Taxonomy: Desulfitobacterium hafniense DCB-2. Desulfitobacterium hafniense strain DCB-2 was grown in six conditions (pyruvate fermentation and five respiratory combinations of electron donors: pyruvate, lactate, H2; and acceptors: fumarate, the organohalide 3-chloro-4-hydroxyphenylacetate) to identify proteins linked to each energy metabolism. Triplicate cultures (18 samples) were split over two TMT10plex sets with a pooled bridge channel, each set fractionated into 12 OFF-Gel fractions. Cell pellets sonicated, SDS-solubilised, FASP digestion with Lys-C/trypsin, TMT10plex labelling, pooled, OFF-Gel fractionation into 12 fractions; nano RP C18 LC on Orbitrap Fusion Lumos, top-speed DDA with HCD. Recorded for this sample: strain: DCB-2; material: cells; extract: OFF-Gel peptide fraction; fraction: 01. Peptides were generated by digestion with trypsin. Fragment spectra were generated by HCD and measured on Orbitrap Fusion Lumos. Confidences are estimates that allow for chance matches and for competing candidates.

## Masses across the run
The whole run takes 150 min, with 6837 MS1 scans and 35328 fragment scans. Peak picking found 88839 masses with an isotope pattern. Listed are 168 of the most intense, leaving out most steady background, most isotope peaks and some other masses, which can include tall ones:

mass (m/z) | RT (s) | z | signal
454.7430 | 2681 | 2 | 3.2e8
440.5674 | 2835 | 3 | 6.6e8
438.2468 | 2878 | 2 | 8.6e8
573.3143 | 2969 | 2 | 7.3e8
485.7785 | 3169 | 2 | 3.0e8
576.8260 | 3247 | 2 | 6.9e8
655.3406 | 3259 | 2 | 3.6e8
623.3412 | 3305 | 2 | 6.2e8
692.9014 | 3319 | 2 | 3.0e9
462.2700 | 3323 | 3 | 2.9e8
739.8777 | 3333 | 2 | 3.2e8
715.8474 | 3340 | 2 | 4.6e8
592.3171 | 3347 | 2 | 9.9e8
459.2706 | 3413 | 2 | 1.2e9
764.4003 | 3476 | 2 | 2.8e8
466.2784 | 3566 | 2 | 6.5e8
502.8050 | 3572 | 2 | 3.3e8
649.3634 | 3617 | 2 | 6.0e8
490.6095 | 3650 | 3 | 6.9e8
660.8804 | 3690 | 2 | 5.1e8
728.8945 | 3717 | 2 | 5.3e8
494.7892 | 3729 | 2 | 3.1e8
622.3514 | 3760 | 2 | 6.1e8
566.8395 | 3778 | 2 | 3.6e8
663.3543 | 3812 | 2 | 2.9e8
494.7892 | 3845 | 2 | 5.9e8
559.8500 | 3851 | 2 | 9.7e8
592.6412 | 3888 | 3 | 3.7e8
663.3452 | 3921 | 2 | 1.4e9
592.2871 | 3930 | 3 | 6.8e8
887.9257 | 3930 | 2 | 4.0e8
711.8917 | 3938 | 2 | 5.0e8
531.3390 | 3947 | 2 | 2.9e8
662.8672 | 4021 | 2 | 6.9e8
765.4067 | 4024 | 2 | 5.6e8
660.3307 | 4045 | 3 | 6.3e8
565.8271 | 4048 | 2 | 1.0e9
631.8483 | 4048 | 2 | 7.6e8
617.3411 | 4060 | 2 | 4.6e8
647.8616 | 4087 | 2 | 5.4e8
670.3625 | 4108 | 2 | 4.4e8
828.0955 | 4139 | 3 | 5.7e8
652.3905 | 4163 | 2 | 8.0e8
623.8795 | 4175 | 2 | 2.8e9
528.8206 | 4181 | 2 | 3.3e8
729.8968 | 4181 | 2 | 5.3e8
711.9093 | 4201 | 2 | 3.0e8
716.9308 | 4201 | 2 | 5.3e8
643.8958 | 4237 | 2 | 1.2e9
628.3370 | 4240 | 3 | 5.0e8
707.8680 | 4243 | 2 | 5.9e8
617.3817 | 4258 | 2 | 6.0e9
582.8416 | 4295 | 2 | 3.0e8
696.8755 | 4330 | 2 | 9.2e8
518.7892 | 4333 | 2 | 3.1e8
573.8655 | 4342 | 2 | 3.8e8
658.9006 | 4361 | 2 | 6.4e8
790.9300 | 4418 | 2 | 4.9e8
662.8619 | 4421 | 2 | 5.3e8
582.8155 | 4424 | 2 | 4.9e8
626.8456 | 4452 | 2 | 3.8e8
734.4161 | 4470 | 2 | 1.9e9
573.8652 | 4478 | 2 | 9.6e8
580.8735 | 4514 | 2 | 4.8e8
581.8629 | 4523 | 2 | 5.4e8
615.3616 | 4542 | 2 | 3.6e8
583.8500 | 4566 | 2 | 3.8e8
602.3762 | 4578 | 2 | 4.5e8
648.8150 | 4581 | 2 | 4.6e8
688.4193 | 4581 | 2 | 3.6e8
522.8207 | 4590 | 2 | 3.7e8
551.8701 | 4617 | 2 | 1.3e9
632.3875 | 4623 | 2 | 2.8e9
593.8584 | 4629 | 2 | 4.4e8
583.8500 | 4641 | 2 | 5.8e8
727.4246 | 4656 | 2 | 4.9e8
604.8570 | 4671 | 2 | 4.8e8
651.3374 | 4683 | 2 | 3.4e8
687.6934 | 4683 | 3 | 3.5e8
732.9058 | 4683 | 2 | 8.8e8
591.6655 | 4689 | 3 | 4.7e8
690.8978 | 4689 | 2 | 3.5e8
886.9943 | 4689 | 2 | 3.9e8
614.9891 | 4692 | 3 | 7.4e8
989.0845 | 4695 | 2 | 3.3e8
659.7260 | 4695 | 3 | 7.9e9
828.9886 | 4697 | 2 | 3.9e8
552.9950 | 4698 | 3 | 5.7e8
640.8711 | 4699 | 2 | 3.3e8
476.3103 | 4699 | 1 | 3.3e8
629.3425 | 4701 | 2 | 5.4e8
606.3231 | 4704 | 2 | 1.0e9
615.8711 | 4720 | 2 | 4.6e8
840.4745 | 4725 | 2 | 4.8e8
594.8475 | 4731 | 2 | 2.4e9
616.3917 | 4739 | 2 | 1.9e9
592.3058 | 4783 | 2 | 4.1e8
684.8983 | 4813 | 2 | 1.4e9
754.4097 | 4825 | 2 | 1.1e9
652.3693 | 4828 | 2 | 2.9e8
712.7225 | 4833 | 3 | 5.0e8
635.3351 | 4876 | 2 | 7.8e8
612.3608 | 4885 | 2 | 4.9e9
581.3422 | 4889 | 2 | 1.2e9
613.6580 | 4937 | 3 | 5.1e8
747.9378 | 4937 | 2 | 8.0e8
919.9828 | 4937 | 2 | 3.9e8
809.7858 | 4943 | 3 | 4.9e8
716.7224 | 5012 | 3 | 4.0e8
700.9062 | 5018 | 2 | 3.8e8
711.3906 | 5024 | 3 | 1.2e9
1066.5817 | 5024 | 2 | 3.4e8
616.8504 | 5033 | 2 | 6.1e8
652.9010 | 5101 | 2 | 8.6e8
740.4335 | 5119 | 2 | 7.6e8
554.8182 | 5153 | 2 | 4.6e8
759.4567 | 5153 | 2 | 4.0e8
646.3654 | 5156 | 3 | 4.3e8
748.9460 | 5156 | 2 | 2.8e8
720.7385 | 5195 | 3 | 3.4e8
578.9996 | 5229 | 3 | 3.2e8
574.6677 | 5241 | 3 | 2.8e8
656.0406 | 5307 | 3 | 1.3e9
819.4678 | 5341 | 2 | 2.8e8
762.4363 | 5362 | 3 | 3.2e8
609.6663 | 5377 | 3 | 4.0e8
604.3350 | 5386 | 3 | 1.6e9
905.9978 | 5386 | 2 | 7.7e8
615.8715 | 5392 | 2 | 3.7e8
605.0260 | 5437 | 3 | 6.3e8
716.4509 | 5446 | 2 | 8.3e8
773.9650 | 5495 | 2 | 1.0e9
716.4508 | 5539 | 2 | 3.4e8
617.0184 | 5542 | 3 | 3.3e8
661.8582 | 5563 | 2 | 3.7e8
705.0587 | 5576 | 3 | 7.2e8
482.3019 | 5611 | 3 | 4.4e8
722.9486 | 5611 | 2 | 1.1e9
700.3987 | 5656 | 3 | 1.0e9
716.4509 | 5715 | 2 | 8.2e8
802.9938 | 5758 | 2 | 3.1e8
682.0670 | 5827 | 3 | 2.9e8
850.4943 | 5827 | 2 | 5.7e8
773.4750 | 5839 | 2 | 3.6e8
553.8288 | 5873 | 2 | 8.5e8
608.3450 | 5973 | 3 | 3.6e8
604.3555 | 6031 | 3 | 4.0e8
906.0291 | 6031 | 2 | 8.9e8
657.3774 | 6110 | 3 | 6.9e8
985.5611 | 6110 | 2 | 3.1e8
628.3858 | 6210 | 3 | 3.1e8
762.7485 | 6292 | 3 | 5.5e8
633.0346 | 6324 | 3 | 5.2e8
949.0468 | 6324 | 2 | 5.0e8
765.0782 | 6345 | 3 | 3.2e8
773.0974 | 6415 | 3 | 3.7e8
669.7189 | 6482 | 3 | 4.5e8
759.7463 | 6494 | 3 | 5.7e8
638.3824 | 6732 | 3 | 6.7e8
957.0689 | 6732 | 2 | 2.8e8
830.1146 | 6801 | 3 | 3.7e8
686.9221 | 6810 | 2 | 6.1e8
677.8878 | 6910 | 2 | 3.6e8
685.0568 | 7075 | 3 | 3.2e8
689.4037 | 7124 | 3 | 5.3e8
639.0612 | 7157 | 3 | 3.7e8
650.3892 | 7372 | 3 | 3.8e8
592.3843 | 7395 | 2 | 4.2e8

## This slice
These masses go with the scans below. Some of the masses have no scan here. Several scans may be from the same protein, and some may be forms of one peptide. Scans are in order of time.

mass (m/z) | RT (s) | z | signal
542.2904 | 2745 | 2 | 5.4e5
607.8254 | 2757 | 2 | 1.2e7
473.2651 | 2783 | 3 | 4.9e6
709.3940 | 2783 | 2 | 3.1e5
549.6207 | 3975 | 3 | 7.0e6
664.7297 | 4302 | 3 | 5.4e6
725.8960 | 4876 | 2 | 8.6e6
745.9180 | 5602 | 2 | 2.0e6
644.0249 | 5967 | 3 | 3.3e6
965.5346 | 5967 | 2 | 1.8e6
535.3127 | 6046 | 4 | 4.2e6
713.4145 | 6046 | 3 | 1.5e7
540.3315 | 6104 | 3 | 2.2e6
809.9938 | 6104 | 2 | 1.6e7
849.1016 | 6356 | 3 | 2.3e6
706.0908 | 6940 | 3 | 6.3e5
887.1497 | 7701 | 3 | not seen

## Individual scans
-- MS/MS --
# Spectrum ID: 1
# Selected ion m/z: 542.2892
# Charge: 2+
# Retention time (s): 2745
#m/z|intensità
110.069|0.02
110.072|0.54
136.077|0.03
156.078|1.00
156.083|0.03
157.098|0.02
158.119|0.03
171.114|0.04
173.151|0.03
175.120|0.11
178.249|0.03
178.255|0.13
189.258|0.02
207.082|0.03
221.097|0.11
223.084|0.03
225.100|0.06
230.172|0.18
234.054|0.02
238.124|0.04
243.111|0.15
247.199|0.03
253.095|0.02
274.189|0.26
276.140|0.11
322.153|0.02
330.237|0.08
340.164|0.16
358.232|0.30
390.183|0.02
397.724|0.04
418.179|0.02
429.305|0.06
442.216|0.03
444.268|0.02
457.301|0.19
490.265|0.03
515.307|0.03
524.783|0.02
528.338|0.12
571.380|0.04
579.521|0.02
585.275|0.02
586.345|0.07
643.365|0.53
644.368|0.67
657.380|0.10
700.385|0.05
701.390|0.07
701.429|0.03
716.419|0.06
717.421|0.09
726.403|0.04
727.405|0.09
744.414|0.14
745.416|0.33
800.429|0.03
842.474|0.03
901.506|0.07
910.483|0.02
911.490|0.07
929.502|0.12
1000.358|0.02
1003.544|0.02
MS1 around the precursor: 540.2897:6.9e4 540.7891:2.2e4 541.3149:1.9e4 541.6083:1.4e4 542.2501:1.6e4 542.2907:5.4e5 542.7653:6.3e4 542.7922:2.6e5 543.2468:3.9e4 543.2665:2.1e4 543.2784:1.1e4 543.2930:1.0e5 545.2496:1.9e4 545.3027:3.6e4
First choice: [TMT6plex]-QVADTPSH, 0.99
From: Putative ComF operon protein (Dhaf_3069, B8G031)
Assigned peaks:
- y1, 156.08
- y2, 243.11
- y3, 340.16
- b1, 358.23
- b2, 457.30
- b3, 528.34
- b4, 643.37
- b5, 744.41
- y2-H2O, 225.10
- y3-H2O, 322.15
- b5-H2O, 726.40
- b7-H2O, 910.48
- a1, 330.24
- a2, 429.31
- a5, 716.42
- internal VA, 171.11
- imm(H), 110.07
- cleaved tag, 230.17

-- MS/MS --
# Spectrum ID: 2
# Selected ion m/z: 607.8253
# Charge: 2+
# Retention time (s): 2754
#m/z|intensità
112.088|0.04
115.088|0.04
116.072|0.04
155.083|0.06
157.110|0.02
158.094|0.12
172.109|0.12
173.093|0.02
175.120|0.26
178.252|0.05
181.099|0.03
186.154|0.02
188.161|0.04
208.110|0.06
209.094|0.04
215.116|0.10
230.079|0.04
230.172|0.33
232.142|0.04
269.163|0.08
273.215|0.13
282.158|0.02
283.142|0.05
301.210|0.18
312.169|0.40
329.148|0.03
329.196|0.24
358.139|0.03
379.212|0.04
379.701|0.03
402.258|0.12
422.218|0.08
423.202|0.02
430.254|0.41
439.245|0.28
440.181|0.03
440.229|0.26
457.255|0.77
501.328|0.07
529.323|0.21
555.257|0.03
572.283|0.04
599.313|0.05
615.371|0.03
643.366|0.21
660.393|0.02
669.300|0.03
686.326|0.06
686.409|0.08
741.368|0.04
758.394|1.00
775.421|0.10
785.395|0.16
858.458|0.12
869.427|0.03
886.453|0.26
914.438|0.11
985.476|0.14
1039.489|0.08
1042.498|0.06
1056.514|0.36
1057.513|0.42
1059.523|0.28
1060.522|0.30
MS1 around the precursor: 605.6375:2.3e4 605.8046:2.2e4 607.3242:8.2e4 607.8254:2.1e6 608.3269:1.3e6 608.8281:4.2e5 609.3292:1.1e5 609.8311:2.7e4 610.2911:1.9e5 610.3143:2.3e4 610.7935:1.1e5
First choice: [TMT6plex]-AEVNDQPGR, 0.99
From: DUF3800 domain-containing protein (Dhaf_2004, B8FRC6)
Assigned peaks:
- y1, 175.12
- y2, 232.14
- y3, 329.20
- y4, 457.26
- y5, 572.28
- y6, 686.33
- y7, 785.40
- y8, 914.44
- b1, 301.21
- b2, 430.25
- b3, 529.32
- b4, 643.37
- b5, 758.39
- b6, 886.45
- y1-H2O, 157.11
- y1-NH3, 158.09
- y2-NH3, 215.12
- y3-NH3, 312.17
- y4-H2O, 439.25
- y4-NH3, 440.23
- y5-NH3, 555.26
- y6-NH3, 669.30
- b5-NH3, 741.37
- b6-NH3, 869.43
- a1, 273.22
- a2, 402.26
- a3, 501.33
- a4, 615.37
- a6, 858.46
- p-NH3²⁺, 599.31
- internal PG, 155.08
- internal ND, 230.08
- internal QPG, 283.14
- internal VND, 329.15
- internal NDQ, 358.14
- imm(R-NH3), 112.09
- cleaved tag, 230.17

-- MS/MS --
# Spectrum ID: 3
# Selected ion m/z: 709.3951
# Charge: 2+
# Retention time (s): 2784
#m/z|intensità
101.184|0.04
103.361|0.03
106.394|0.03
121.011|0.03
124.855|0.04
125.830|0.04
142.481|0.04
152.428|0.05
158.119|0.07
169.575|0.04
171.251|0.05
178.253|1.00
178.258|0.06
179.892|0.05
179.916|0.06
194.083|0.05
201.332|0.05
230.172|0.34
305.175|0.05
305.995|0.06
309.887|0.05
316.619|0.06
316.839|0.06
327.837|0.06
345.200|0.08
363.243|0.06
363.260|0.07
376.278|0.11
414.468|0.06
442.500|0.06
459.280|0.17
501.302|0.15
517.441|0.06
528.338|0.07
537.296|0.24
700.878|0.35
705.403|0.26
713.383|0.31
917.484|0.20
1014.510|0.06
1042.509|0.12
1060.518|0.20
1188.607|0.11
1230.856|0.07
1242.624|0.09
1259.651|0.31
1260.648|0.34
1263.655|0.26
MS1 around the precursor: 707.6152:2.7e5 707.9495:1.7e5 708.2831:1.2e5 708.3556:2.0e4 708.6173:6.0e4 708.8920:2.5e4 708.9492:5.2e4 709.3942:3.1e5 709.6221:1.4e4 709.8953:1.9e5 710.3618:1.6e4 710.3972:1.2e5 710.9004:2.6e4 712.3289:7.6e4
First choice: [TMT6plex]-DRPDEAEK[TMT6plex], 0.90
From: Tetratricopeptide repeat protein (Dhaf_3013, B8FYW3)
Assigned peaks:
- y1, 376.28
- y4, 705.40
- y6, 917.48
- y7²⁺, 537.30
- b1, 345.20
- b2, 501.30
- b4, 713.38
- b7, 1042.51
- a7, 1014.51
- p-NH3²⁺, 700.88
- cleaved tag, 230.17

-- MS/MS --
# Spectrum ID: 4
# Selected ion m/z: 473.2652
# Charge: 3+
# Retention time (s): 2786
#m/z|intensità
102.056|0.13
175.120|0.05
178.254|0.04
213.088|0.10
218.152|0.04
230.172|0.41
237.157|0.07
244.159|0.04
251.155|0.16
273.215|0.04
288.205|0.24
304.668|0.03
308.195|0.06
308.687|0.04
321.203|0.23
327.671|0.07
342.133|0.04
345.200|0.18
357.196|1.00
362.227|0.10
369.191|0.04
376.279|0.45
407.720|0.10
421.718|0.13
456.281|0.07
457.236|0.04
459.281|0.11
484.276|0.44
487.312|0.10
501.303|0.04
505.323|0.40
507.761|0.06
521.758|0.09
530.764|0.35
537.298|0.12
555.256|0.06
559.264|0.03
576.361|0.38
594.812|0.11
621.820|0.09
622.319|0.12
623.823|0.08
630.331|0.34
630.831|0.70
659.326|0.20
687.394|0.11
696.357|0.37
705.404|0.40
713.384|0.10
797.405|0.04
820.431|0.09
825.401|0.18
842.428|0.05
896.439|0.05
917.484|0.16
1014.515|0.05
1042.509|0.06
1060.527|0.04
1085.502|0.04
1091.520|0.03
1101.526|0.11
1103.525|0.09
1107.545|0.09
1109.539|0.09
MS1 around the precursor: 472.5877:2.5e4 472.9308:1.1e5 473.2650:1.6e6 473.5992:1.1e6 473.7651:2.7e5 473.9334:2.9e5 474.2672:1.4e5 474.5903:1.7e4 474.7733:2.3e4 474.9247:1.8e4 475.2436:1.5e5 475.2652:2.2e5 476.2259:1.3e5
The same neutral mass as scan 3, in a different charge state and at about the same time. Shared peaks include scan 3's b1, b2, b4, b7, y1, y4, y6 and y7²⁺.
First choice: [TMT6plex]-DRPDEAEK[TMT6plex], 0.99
From: Tetratricopeptide repeat protein (Dhaf_3013, B8FYW3)
Assigned peaks:
- y1, 376.28
- y2, 505.32
- y3, 576.36
- y4, 705.40
- y5, 820.43
- y6, 917.48
- y7²⁺, 537.30
- b1, 345.20
- b2, 501.30
- b2²⁺, 251.16
- b4, 713.38
- b4²⁺, 357.20
- b5, 842.43
- b5²⁺, 421.72
- b6²⁺, 457.24
- b7, 1042.51
- b7²⁺, 521.76
- y2-H2O, 487.31
- y2-H2O²⁺, 244.16
- y4-H2O, 687.39
- b2-NH3, 484.28
- b4-NH3, 696.36
- b5-NH3, 825.40
- b6-NH3, 896.44
- a7, 1014.52
- internal PD, 213.09
- internal PDE, 342.13
- internal RPD, 369.19
- imm(E), 102.06
- cleaved tag, 230.17

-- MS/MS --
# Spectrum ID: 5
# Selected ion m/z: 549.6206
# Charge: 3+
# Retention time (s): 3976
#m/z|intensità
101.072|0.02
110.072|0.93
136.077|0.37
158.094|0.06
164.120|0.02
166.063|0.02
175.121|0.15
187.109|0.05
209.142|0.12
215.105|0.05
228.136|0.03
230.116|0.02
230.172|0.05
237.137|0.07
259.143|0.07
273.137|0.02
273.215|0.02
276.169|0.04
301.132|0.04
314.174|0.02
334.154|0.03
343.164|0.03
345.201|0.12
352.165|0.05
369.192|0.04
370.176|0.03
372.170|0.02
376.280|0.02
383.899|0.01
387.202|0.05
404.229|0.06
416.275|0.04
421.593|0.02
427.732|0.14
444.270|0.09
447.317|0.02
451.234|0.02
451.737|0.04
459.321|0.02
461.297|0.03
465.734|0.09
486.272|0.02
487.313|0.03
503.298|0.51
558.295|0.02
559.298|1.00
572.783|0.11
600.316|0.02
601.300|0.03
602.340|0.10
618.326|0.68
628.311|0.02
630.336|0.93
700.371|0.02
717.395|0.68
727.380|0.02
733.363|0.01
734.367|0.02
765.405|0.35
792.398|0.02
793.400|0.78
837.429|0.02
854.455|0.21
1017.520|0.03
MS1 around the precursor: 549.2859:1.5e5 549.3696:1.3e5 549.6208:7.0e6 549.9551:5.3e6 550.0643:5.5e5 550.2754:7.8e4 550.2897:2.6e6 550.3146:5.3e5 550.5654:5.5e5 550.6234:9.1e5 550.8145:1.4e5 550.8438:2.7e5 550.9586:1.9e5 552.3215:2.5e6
First choice: [TMT6plex]-DVDAYHVDVQTR, 0.99
From: Uncharacterized protein (Dhaf_1428, B8FNV8)
Assigned peaks:
- y1, 175.12
- y2, 276.17
- y3, 404.23
- y4, 503.30
- y5, 618.33
- y6, 717.40
- y7, 854.46
- y7²⁺, 427.73
- y8, 1017.52
- b1, 345.20
- b2, 444.27
- b3, 559.30
- b4, 630.34
- b5, 793.40
- b6²⁺, 465.73
- b8²⁺, 572.78
- y1-NH3, 158.09
- y2-NH3, 259.14
- y3-NH3, 387.20
- y4-NH3, 486.27
- y5-H2O, 600.32
- y5-NH3, 601.30
- y6-NH3, 700.37
- y7-NH3, 837.43
- a2, 416.28
- a4, 602.34
- a5, 765.41
- internal VD-CO, 187.11
- internal HV-CO, 209.14
- internal VD, 215.11
- internal VQ, 228.14
- internal QT, 230.12
- internal HV, 237.14
- internal YH-CO, 273.14
- internal YH, 301.13
- internal VDV, 314.17
- internal DVQ, 343.16
- internal HVD, 352.17
- internal AYH, 372.17
- internal HVDV, 451.23
- imm(Q), 101.07
- imm(H), 110.07
- imm(Y), 136.08
- cleaved tag, 230.17

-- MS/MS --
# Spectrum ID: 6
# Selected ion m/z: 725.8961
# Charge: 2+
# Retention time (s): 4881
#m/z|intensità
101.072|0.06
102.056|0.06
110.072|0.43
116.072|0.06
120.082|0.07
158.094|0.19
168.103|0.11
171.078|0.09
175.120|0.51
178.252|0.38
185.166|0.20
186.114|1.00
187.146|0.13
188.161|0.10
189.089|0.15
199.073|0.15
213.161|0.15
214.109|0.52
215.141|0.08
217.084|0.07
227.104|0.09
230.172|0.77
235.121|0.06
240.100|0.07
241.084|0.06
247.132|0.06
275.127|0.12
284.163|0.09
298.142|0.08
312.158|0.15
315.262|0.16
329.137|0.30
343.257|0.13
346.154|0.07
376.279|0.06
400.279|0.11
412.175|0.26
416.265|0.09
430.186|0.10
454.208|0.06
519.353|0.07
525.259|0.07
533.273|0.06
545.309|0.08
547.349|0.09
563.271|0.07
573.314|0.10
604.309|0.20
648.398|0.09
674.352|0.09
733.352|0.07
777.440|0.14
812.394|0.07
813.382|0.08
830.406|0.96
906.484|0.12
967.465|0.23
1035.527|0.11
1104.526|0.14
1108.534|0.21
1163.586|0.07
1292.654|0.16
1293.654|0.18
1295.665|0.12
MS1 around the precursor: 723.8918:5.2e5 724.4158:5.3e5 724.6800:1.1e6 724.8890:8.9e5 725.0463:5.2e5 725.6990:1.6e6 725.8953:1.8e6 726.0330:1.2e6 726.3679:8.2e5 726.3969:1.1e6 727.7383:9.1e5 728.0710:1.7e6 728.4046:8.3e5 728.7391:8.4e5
First choice: [TMT6plex]-IGFTEEEQLR, 0.99
From: DUF3800 domain-containing protein (Dhaf_2004, B8FRC6)
Assigned peaks:
- y1, 175.12
- y3, 416.27
- y4, 545.31
- y5, 674.35
- y9, 1108.53
- b1, 343.26
- b2, 400.28
- b3, 547.35
- b4, 648.40
- b5, 777.44
- b6, 906.48
- b7, 1035.53
- b8, 1163.59
- y1-NH3, 158.09
- a1, 315.26
- a3, 519.35
- imm(Q), 101.07
- imm(E), 102.06
- imm(F), 120.08
- cleaved tag, 230.17

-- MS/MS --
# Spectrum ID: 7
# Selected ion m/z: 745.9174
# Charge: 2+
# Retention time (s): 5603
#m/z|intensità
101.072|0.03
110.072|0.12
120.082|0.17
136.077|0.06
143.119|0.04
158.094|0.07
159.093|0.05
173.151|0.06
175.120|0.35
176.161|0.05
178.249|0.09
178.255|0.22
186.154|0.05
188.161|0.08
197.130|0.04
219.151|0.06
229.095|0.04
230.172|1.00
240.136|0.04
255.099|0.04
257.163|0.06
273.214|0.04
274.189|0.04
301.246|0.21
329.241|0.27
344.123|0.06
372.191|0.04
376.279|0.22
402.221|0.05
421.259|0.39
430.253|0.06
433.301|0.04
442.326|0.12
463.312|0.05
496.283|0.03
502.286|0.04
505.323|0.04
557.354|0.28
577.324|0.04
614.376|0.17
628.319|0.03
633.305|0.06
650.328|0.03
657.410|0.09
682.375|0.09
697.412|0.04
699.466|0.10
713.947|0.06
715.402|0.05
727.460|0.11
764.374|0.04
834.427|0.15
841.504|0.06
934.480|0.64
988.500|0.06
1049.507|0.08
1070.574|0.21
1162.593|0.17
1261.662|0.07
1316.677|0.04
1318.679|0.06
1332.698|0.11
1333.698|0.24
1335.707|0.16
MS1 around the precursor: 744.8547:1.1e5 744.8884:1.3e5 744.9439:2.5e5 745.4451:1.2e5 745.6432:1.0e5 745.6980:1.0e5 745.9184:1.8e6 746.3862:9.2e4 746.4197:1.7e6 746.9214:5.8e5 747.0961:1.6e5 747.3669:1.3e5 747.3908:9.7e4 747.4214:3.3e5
First choice: [TMT6plex]-VLDGINNDFVR, 0.99
From: Phage protein (Dhaf_1413, B8FNU4)
Assigned peaks:
- y1, 175.12
- y2, 274.19
- y3, 421.26
- y5, 650.33
- y6, 764.37
- y8, 934.48
- y9, 1049.51
- y10, 1162.59
- b1, 329.24
- b2, 442.33
- b3, 557.35
- b4, 614.38
- b5, 727.46
- b6, 841.50
- b8, 1070.57
- y1-NH3, 158.09
- y2-NH3, 257.16
- y5-NH3, 633.31
- a1, 301.25
- a5, 699.47
- internal NN, 229.10
- internal NND, 344.12
- imm(F), 120.08
- cleaved tag, 230.17

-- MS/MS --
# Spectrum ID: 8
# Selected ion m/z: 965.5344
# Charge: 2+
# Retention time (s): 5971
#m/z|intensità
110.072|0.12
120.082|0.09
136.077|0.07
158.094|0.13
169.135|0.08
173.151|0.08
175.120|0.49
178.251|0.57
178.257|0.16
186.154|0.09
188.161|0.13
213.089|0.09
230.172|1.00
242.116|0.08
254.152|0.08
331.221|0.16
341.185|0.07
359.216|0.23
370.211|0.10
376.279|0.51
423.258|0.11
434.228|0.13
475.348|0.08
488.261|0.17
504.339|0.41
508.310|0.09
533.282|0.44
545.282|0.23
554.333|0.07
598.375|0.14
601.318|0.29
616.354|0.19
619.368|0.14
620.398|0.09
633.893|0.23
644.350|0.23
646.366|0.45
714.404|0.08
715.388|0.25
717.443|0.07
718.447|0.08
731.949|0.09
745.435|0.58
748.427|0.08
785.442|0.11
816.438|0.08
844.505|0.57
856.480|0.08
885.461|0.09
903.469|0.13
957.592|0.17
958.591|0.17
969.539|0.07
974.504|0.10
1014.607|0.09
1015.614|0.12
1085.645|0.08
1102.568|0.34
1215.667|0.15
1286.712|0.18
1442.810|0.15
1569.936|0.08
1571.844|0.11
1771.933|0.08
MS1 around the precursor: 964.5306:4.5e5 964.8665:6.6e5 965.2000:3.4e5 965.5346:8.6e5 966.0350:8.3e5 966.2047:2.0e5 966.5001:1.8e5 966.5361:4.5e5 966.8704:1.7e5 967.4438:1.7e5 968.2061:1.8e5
First choice: [TMT6plex]-EEGVATSAAGIQAILDR, 0.99
From: Acetaldehyde dehydrogenase (Dhaf_1244, B8G186)
Assigned peaks:
- y1, 175.12
- y13, 1286.71
- y15, 1442.81
- y16, 1571.84
- b1, 359.22
- b2, 488.26
- b3, 545.28
- b4, 644.35
- b5, 715.39
- b6, 816.44
- b7, 903.47
- b8, 974.50
- b10, 1102.57
- y1-NH3, 158.09
- b7-H2O, 885.46
- a1, 331.22
- a4, 616.35
- internal AGIQ, 370.21
- cleaved tag, 230.17

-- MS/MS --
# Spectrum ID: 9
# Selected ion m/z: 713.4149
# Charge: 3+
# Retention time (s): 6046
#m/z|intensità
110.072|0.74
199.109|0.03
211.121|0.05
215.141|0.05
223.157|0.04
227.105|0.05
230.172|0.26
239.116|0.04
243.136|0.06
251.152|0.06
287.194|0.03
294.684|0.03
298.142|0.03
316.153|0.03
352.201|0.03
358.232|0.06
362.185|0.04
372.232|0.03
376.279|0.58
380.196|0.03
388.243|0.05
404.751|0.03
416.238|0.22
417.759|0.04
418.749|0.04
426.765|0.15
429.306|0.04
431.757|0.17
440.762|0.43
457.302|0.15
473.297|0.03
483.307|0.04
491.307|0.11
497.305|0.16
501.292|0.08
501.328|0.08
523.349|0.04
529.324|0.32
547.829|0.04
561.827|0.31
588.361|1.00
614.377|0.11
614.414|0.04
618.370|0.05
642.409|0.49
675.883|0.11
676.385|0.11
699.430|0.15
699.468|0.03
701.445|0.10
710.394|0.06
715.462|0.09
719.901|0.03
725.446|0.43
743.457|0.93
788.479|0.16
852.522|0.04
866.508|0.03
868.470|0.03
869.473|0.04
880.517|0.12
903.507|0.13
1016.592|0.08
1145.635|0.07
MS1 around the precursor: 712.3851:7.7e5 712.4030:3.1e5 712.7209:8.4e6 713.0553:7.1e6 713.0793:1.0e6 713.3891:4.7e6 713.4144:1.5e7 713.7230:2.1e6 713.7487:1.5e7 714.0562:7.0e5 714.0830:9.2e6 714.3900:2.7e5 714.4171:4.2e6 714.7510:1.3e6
First choice: [TMT6plex]-GEILTHLELDSLPDK[TMT6plex], 0.99
From: Putative ComF operon protein (Dhaf_3069, B8G031)
Assigned peaks:
- y1, 376.28
- y2, 491.31
- y3, 588.36
- y3²⁺, 294.68
- y4, 701.45
- y5, 788.48
- y6, 903.51
- y7, 1016.59
- y8, 1145.64
- b1, 287.19
- b2, 416.24
- b3, 529.32
- b4, 642.41
- b5, 743.46
- b6, 880.52
- b6²⁺, 440.76
- b7²⁺, 497.31
- b8²⁺, 561.83
- b9²⁺, 618.37
- b10²⁺, 675.88
- y2-H2O, 473.30
- b5-H2O, 725.45
- b6-H2O²⁺, 431.76
- b11-H2O²⁺, 710.39
- a2, 388.24
- a3, 501.33
- a4, 614.41
- a5, 715.46
- a6, 852.52
- internal TH-CO, 211.12
- internal LT, 215.14
- internal HL-CO, 223.16
- internal TH, 239.12
- internal EI, 243.14
- internal HL, 251.15
- internal LDS-H2O, 298.14
- internal LDS, 316.15
- internal LTH, 352.20
- internal HLE-H2O, 362.19
- internal HLE, 380.20
- imm(H), 110.07
- cleaved tag, 230.17
- b10²⁺ 13C, 676.39

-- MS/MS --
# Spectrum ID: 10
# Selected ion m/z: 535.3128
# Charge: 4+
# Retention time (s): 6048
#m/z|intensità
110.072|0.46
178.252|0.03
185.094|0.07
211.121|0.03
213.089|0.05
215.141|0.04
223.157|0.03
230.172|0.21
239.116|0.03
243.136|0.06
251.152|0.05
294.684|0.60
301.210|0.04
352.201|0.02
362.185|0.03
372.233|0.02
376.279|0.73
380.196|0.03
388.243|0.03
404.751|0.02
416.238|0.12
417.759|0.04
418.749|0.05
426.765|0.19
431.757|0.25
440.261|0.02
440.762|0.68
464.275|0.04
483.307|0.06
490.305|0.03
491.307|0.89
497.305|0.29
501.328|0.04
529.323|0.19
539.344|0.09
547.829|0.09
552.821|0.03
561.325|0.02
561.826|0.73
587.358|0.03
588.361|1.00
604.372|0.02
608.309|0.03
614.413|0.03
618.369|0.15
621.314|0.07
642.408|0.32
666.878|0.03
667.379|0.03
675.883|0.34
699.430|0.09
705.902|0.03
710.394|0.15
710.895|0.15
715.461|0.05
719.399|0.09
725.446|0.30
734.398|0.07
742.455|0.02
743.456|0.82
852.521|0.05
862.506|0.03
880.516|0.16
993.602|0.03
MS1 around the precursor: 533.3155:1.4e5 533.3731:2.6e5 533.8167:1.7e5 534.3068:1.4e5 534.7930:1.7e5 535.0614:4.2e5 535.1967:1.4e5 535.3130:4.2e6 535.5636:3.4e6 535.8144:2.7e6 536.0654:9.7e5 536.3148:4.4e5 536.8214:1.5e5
Same neutral mass as scan 9, at another charge and at about the same time. Shared peaks include that scan's b7²⁺, b8²⁺, b9²⁺, b10²⁺, y1, y2, y3 and y3²⁺.
First choice: [TMT6plex]-GEILTHLELDSLPDK[TMT6plex], 0.99
From: Putative ComF operon protein (Dhaf_3069, B8G031)
Assigned peaks:
- y1, 376.28
- y2, 491.31
- y3, 588.36
- y3²⁺, 294.68
- b2, 416.24
- b3, 529.32
- b4, 642.41
- b5, 743.46
- b6, 880.52
- b6²⁺, 440.76
- b7, 993.60
- b7²⁺, 497.31
- b8²⁺, 561.83
- b9²⁺, 618.37
- b10²⁺, 675.88
- b11²⁺, 719.40
- b5-H2O, 725.45
- b6-H2O, 862.51
- b6-H2O²⁺, 431.76
- b8-H2O²⁺, 552.82
- b10-H2O²⁺, 666.88
- b11-H2O²⁺, 710.39
- a2, 388.24
- a3, 501.33
- a4, 614.41
- a5, 715.46
- a6, 852.52
- internal PD-CO, 185.09
- internal TH-CO, 211.12
- internal PD, 213.09
- internal LT, 215.14
- internal HL-CO, 223.16
- internal TH, 239.12
- internal EI, 243.14
- internal HL, 251.15
- internal LTH, 352.20
- internal HLE-H2O, 362.19
- internal HLE, 380.20
- imm(H), 110.07
- cleaved tag, 230.17
- b10-H2O²⁺ 13C, 667.38
- b11-H2O²⁺ 13C, 710.90

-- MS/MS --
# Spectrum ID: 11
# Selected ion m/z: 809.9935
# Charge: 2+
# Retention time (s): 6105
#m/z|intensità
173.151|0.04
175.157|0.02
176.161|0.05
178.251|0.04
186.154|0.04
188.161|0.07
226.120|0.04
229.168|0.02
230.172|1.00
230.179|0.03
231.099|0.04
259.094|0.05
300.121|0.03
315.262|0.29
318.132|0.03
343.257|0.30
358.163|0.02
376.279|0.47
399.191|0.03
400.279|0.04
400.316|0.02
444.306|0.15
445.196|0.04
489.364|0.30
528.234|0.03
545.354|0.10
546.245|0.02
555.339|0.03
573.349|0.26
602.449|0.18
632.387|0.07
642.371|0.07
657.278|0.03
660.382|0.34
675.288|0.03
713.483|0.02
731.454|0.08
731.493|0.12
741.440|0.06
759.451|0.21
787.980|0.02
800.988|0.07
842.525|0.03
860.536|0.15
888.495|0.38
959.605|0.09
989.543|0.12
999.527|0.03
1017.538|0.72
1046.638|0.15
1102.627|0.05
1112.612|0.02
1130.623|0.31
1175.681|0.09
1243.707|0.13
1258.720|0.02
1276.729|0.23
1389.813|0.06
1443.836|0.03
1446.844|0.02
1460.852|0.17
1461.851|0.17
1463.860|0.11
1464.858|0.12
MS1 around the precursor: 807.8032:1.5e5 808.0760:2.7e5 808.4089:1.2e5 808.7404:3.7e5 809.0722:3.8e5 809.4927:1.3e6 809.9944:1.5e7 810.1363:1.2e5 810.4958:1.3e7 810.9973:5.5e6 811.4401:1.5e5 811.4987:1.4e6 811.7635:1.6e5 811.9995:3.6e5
First choice: [TMT6plex]-ITESVEEIIK[TMT6plex], 0.99
From: Acetaldehyde dehydrogenase (Dhaf_1244, B8G186)
Assigned peaks:
- y1, 376.28
- y2, 489.36
- y3, 602.45
- y4, 731.49
- y5, 860.54
- y6, 959.61
- y7, 1046.64
- y8, 1175.68
- y9, 1276.73
- b1, 343.26
- b2, 444.31
- b3, 573.35
- b4, 660.38
- b5, 759.45
- b6, 888.50
- b7, 1017.54
- b8, 1130.62
- b9, 1243.71
- y4-H2O, 713.48
- y5-H2O, 842.53
- y9-H2O, 1258.72
- b3-H2O, 555.34
- b4-H2O, 642.37
- b5-H2O, 741.44
- b7-H2O, 999.53
- b8-H2O, 1112.61
- a1, 315.26
- a3, 545.35
- a4, 632.39
- a5, 731.45
- a7, 989.54
- a8, 1102.63
- p-H2O²⁺, 800.99
- internal TE, 231.10
- internal EE, 259.09
- internal TES-H2O, 300.12
- internal TES, 318.13
- internal VEE, 358.16
- internal ESVE, 445.20
- cleaved tag, 230.17

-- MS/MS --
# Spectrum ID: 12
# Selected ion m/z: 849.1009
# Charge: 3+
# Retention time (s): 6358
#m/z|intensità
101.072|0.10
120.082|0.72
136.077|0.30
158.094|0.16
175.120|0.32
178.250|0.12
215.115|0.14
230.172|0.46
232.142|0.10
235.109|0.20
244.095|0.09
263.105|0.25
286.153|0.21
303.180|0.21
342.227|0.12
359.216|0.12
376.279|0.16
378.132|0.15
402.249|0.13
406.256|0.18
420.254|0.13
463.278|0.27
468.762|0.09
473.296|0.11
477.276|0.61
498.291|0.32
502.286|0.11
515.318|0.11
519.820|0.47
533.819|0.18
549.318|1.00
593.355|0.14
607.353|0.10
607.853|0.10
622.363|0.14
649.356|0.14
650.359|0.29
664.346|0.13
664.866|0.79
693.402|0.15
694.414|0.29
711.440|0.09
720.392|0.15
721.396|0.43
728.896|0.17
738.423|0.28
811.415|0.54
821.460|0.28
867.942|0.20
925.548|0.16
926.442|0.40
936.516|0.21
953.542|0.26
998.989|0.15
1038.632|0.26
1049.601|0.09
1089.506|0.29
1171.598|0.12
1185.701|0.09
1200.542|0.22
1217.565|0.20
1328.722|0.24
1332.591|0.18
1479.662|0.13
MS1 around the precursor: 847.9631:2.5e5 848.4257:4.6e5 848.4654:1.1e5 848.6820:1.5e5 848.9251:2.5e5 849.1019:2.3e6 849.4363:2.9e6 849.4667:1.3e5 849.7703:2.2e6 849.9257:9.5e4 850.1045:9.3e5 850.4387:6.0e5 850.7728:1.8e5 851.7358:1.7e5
First choice: [TMT6plex]-ERPVQNLFDQYDFDFVAGR, 0.99
From: DUF3800 domain-containing protein (Dhaf_2004, B8FRC6)
Assigned peaks:
- y1, 175.12
- y2, 232.14
- y3, 303.18
- y4, 402.25
- y5, 549.32
- y6, 664.35
- y7, 811.42
- y8, 926.44
- y9, 1089.51
- y10, 1217.57
- y11, 1332.59
- y12, 1479.66
- b1, 359.22
- b2, 515.32
- b4, 711.44
- b5²⁺, 420.25
- b6, 953.54
- b6²⁺, 477.28
- b7²⁺, 533.82
- b8²⁺, 607.35
- b9, 1328.72
- b9²⁺, 664.87
- b10²⁺, 728.90
- b12²⁺, 867.94
- b14²⁺, 998.99
- y1-NH3, 158.09
- y2-NH3, 215.12
- y3-NH3, 286.15
- y10-NH3, 1200.54
- b2-NH3, 498.29
- b4-NH3, 694.41
- b6-NH3, 936.52
- b6-NH3²⁺, 468.76
- b7-NH3, 1049.60
- a6, 925.55
- internal FD-CO, 235.11
- internal DQ, 244.10
- internal FD, 263.11
- internal DFD, 378.13
- imm(Q), 101.07
- imm(F), 120.08
- imm(Y), 136.08
- cleaved tag, 230.17
- b8²⁺ 13C, 607.85

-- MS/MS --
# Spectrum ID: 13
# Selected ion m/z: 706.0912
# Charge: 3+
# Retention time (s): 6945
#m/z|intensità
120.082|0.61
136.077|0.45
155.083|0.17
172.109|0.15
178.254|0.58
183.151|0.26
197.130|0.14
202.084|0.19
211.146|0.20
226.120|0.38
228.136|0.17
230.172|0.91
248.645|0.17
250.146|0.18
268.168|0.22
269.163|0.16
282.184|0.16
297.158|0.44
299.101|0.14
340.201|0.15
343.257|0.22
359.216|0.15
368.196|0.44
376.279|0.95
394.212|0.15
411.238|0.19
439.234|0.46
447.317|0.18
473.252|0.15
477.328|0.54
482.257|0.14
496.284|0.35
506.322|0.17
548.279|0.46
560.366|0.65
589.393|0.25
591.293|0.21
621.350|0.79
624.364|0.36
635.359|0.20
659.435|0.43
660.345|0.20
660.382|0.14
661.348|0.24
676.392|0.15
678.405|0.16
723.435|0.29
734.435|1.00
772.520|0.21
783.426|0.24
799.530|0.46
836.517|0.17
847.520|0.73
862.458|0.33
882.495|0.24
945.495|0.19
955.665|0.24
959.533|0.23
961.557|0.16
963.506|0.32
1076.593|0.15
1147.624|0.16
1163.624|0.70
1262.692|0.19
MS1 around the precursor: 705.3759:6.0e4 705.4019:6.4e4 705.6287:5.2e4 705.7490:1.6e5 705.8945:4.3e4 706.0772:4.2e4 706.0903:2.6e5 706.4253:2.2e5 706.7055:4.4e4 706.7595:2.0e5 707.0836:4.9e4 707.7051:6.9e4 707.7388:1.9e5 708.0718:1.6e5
First choice: no peptide assigned

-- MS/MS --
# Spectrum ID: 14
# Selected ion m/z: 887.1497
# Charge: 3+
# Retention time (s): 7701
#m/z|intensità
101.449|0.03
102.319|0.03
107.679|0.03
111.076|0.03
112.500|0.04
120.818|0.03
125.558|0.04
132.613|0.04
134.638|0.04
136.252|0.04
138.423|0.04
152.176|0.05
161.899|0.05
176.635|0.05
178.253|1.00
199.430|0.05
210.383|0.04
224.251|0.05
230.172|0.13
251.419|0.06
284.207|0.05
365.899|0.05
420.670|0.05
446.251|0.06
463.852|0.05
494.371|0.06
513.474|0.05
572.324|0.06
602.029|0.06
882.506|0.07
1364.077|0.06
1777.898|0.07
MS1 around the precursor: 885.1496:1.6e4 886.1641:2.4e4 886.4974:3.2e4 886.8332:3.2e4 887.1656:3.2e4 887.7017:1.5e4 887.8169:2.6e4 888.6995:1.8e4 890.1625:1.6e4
First choice: unknown

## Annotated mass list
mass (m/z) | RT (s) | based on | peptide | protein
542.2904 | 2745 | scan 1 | [TMT6plex]-QVADTPSH | Putative ComF operon protein (B8G031)
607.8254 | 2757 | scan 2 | [TMT6plex]-AEVNDQPGR | DUF3800 domain-containing protein (B8FRC6)
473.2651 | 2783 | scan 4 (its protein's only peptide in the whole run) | [TMT6plex]-DRPDEAEK[TMT6plex] | Tetratricopeptide repeat protein (B8FYW3) (rests on one peptide)
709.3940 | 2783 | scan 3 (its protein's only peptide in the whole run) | [TMT6plex]-DRPDEAEK[TMT6plex] | Tetratricopeptide repeat protein (B8FYW3) (rests on one peptide)
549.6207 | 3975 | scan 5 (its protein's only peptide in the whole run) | [TMT6plex]-DVDAYHVDVQTR | Uncharacterized protein (B8FNV8) (rests on one peptide)
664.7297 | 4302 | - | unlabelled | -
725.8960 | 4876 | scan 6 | [TMT6plex]-IGFTEEEQLR | DUF3800 domain-containing protein (B8FRC6)
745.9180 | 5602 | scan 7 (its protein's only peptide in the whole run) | [TMT6plex]-VLDGINNDFVR | Phage protein (B8FNU4) (rests on one peptide)
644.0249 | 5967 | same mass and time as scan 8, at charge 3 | [TMT6plex]-EEGVATSAAGIQAILDR | Dhaf_1244
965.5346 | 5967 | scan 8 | [TMT6plex]-EEGVATSAAGIQAILDR | Dhaf_1244
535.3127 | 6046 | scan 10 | [TMT6plex]-GEILTHLELDSLPDK[TMT6plex] | Putative ComF operon protein (B8G031)
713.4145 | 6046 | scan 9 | [TMT6plex]-GEILTHLELDSLPDK[TMT6plex] | Putative ComF operon protein (B8G031)
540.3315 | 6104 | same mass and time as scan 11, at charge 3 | [TMT6plex]-ITESVEEIIK[TMT6plex] | Dhaf_1244
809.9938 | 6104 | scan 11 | [TMT6plex]-ITESVEEIIK[TMT6plex] | Dhaf_1244
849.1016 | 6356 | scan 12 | [TMT6plex]-ERPVQNLFDQYDFDFVAGR | DUF3800 domain-containing protein (B8FRC6)
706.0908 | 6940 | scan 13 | unlabelled | -
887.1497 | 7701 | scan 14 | unlabelled | -

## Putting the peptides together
- Scans 1, 9 and 10: 2 peptides of Putative ComF operon protein (Dhaf_3069, B8G031). These scans cover residues 54-68 and 81-88 of its 88 residues.
- Scans 2, 6 and 12: 3 peptides of DUF3800 domain-containing protein (Dhaf_2004, B8FRC6). These scans cover residues 13-21, 66-75 and 154-172 of its 382 residues.
- Scans 8 and 11: 2 peptides of Acetaldehyde dehydrogenase (Dhaf_1244, B8G186). These scans cover residues 51-67 and 222-231 of its 297 residues.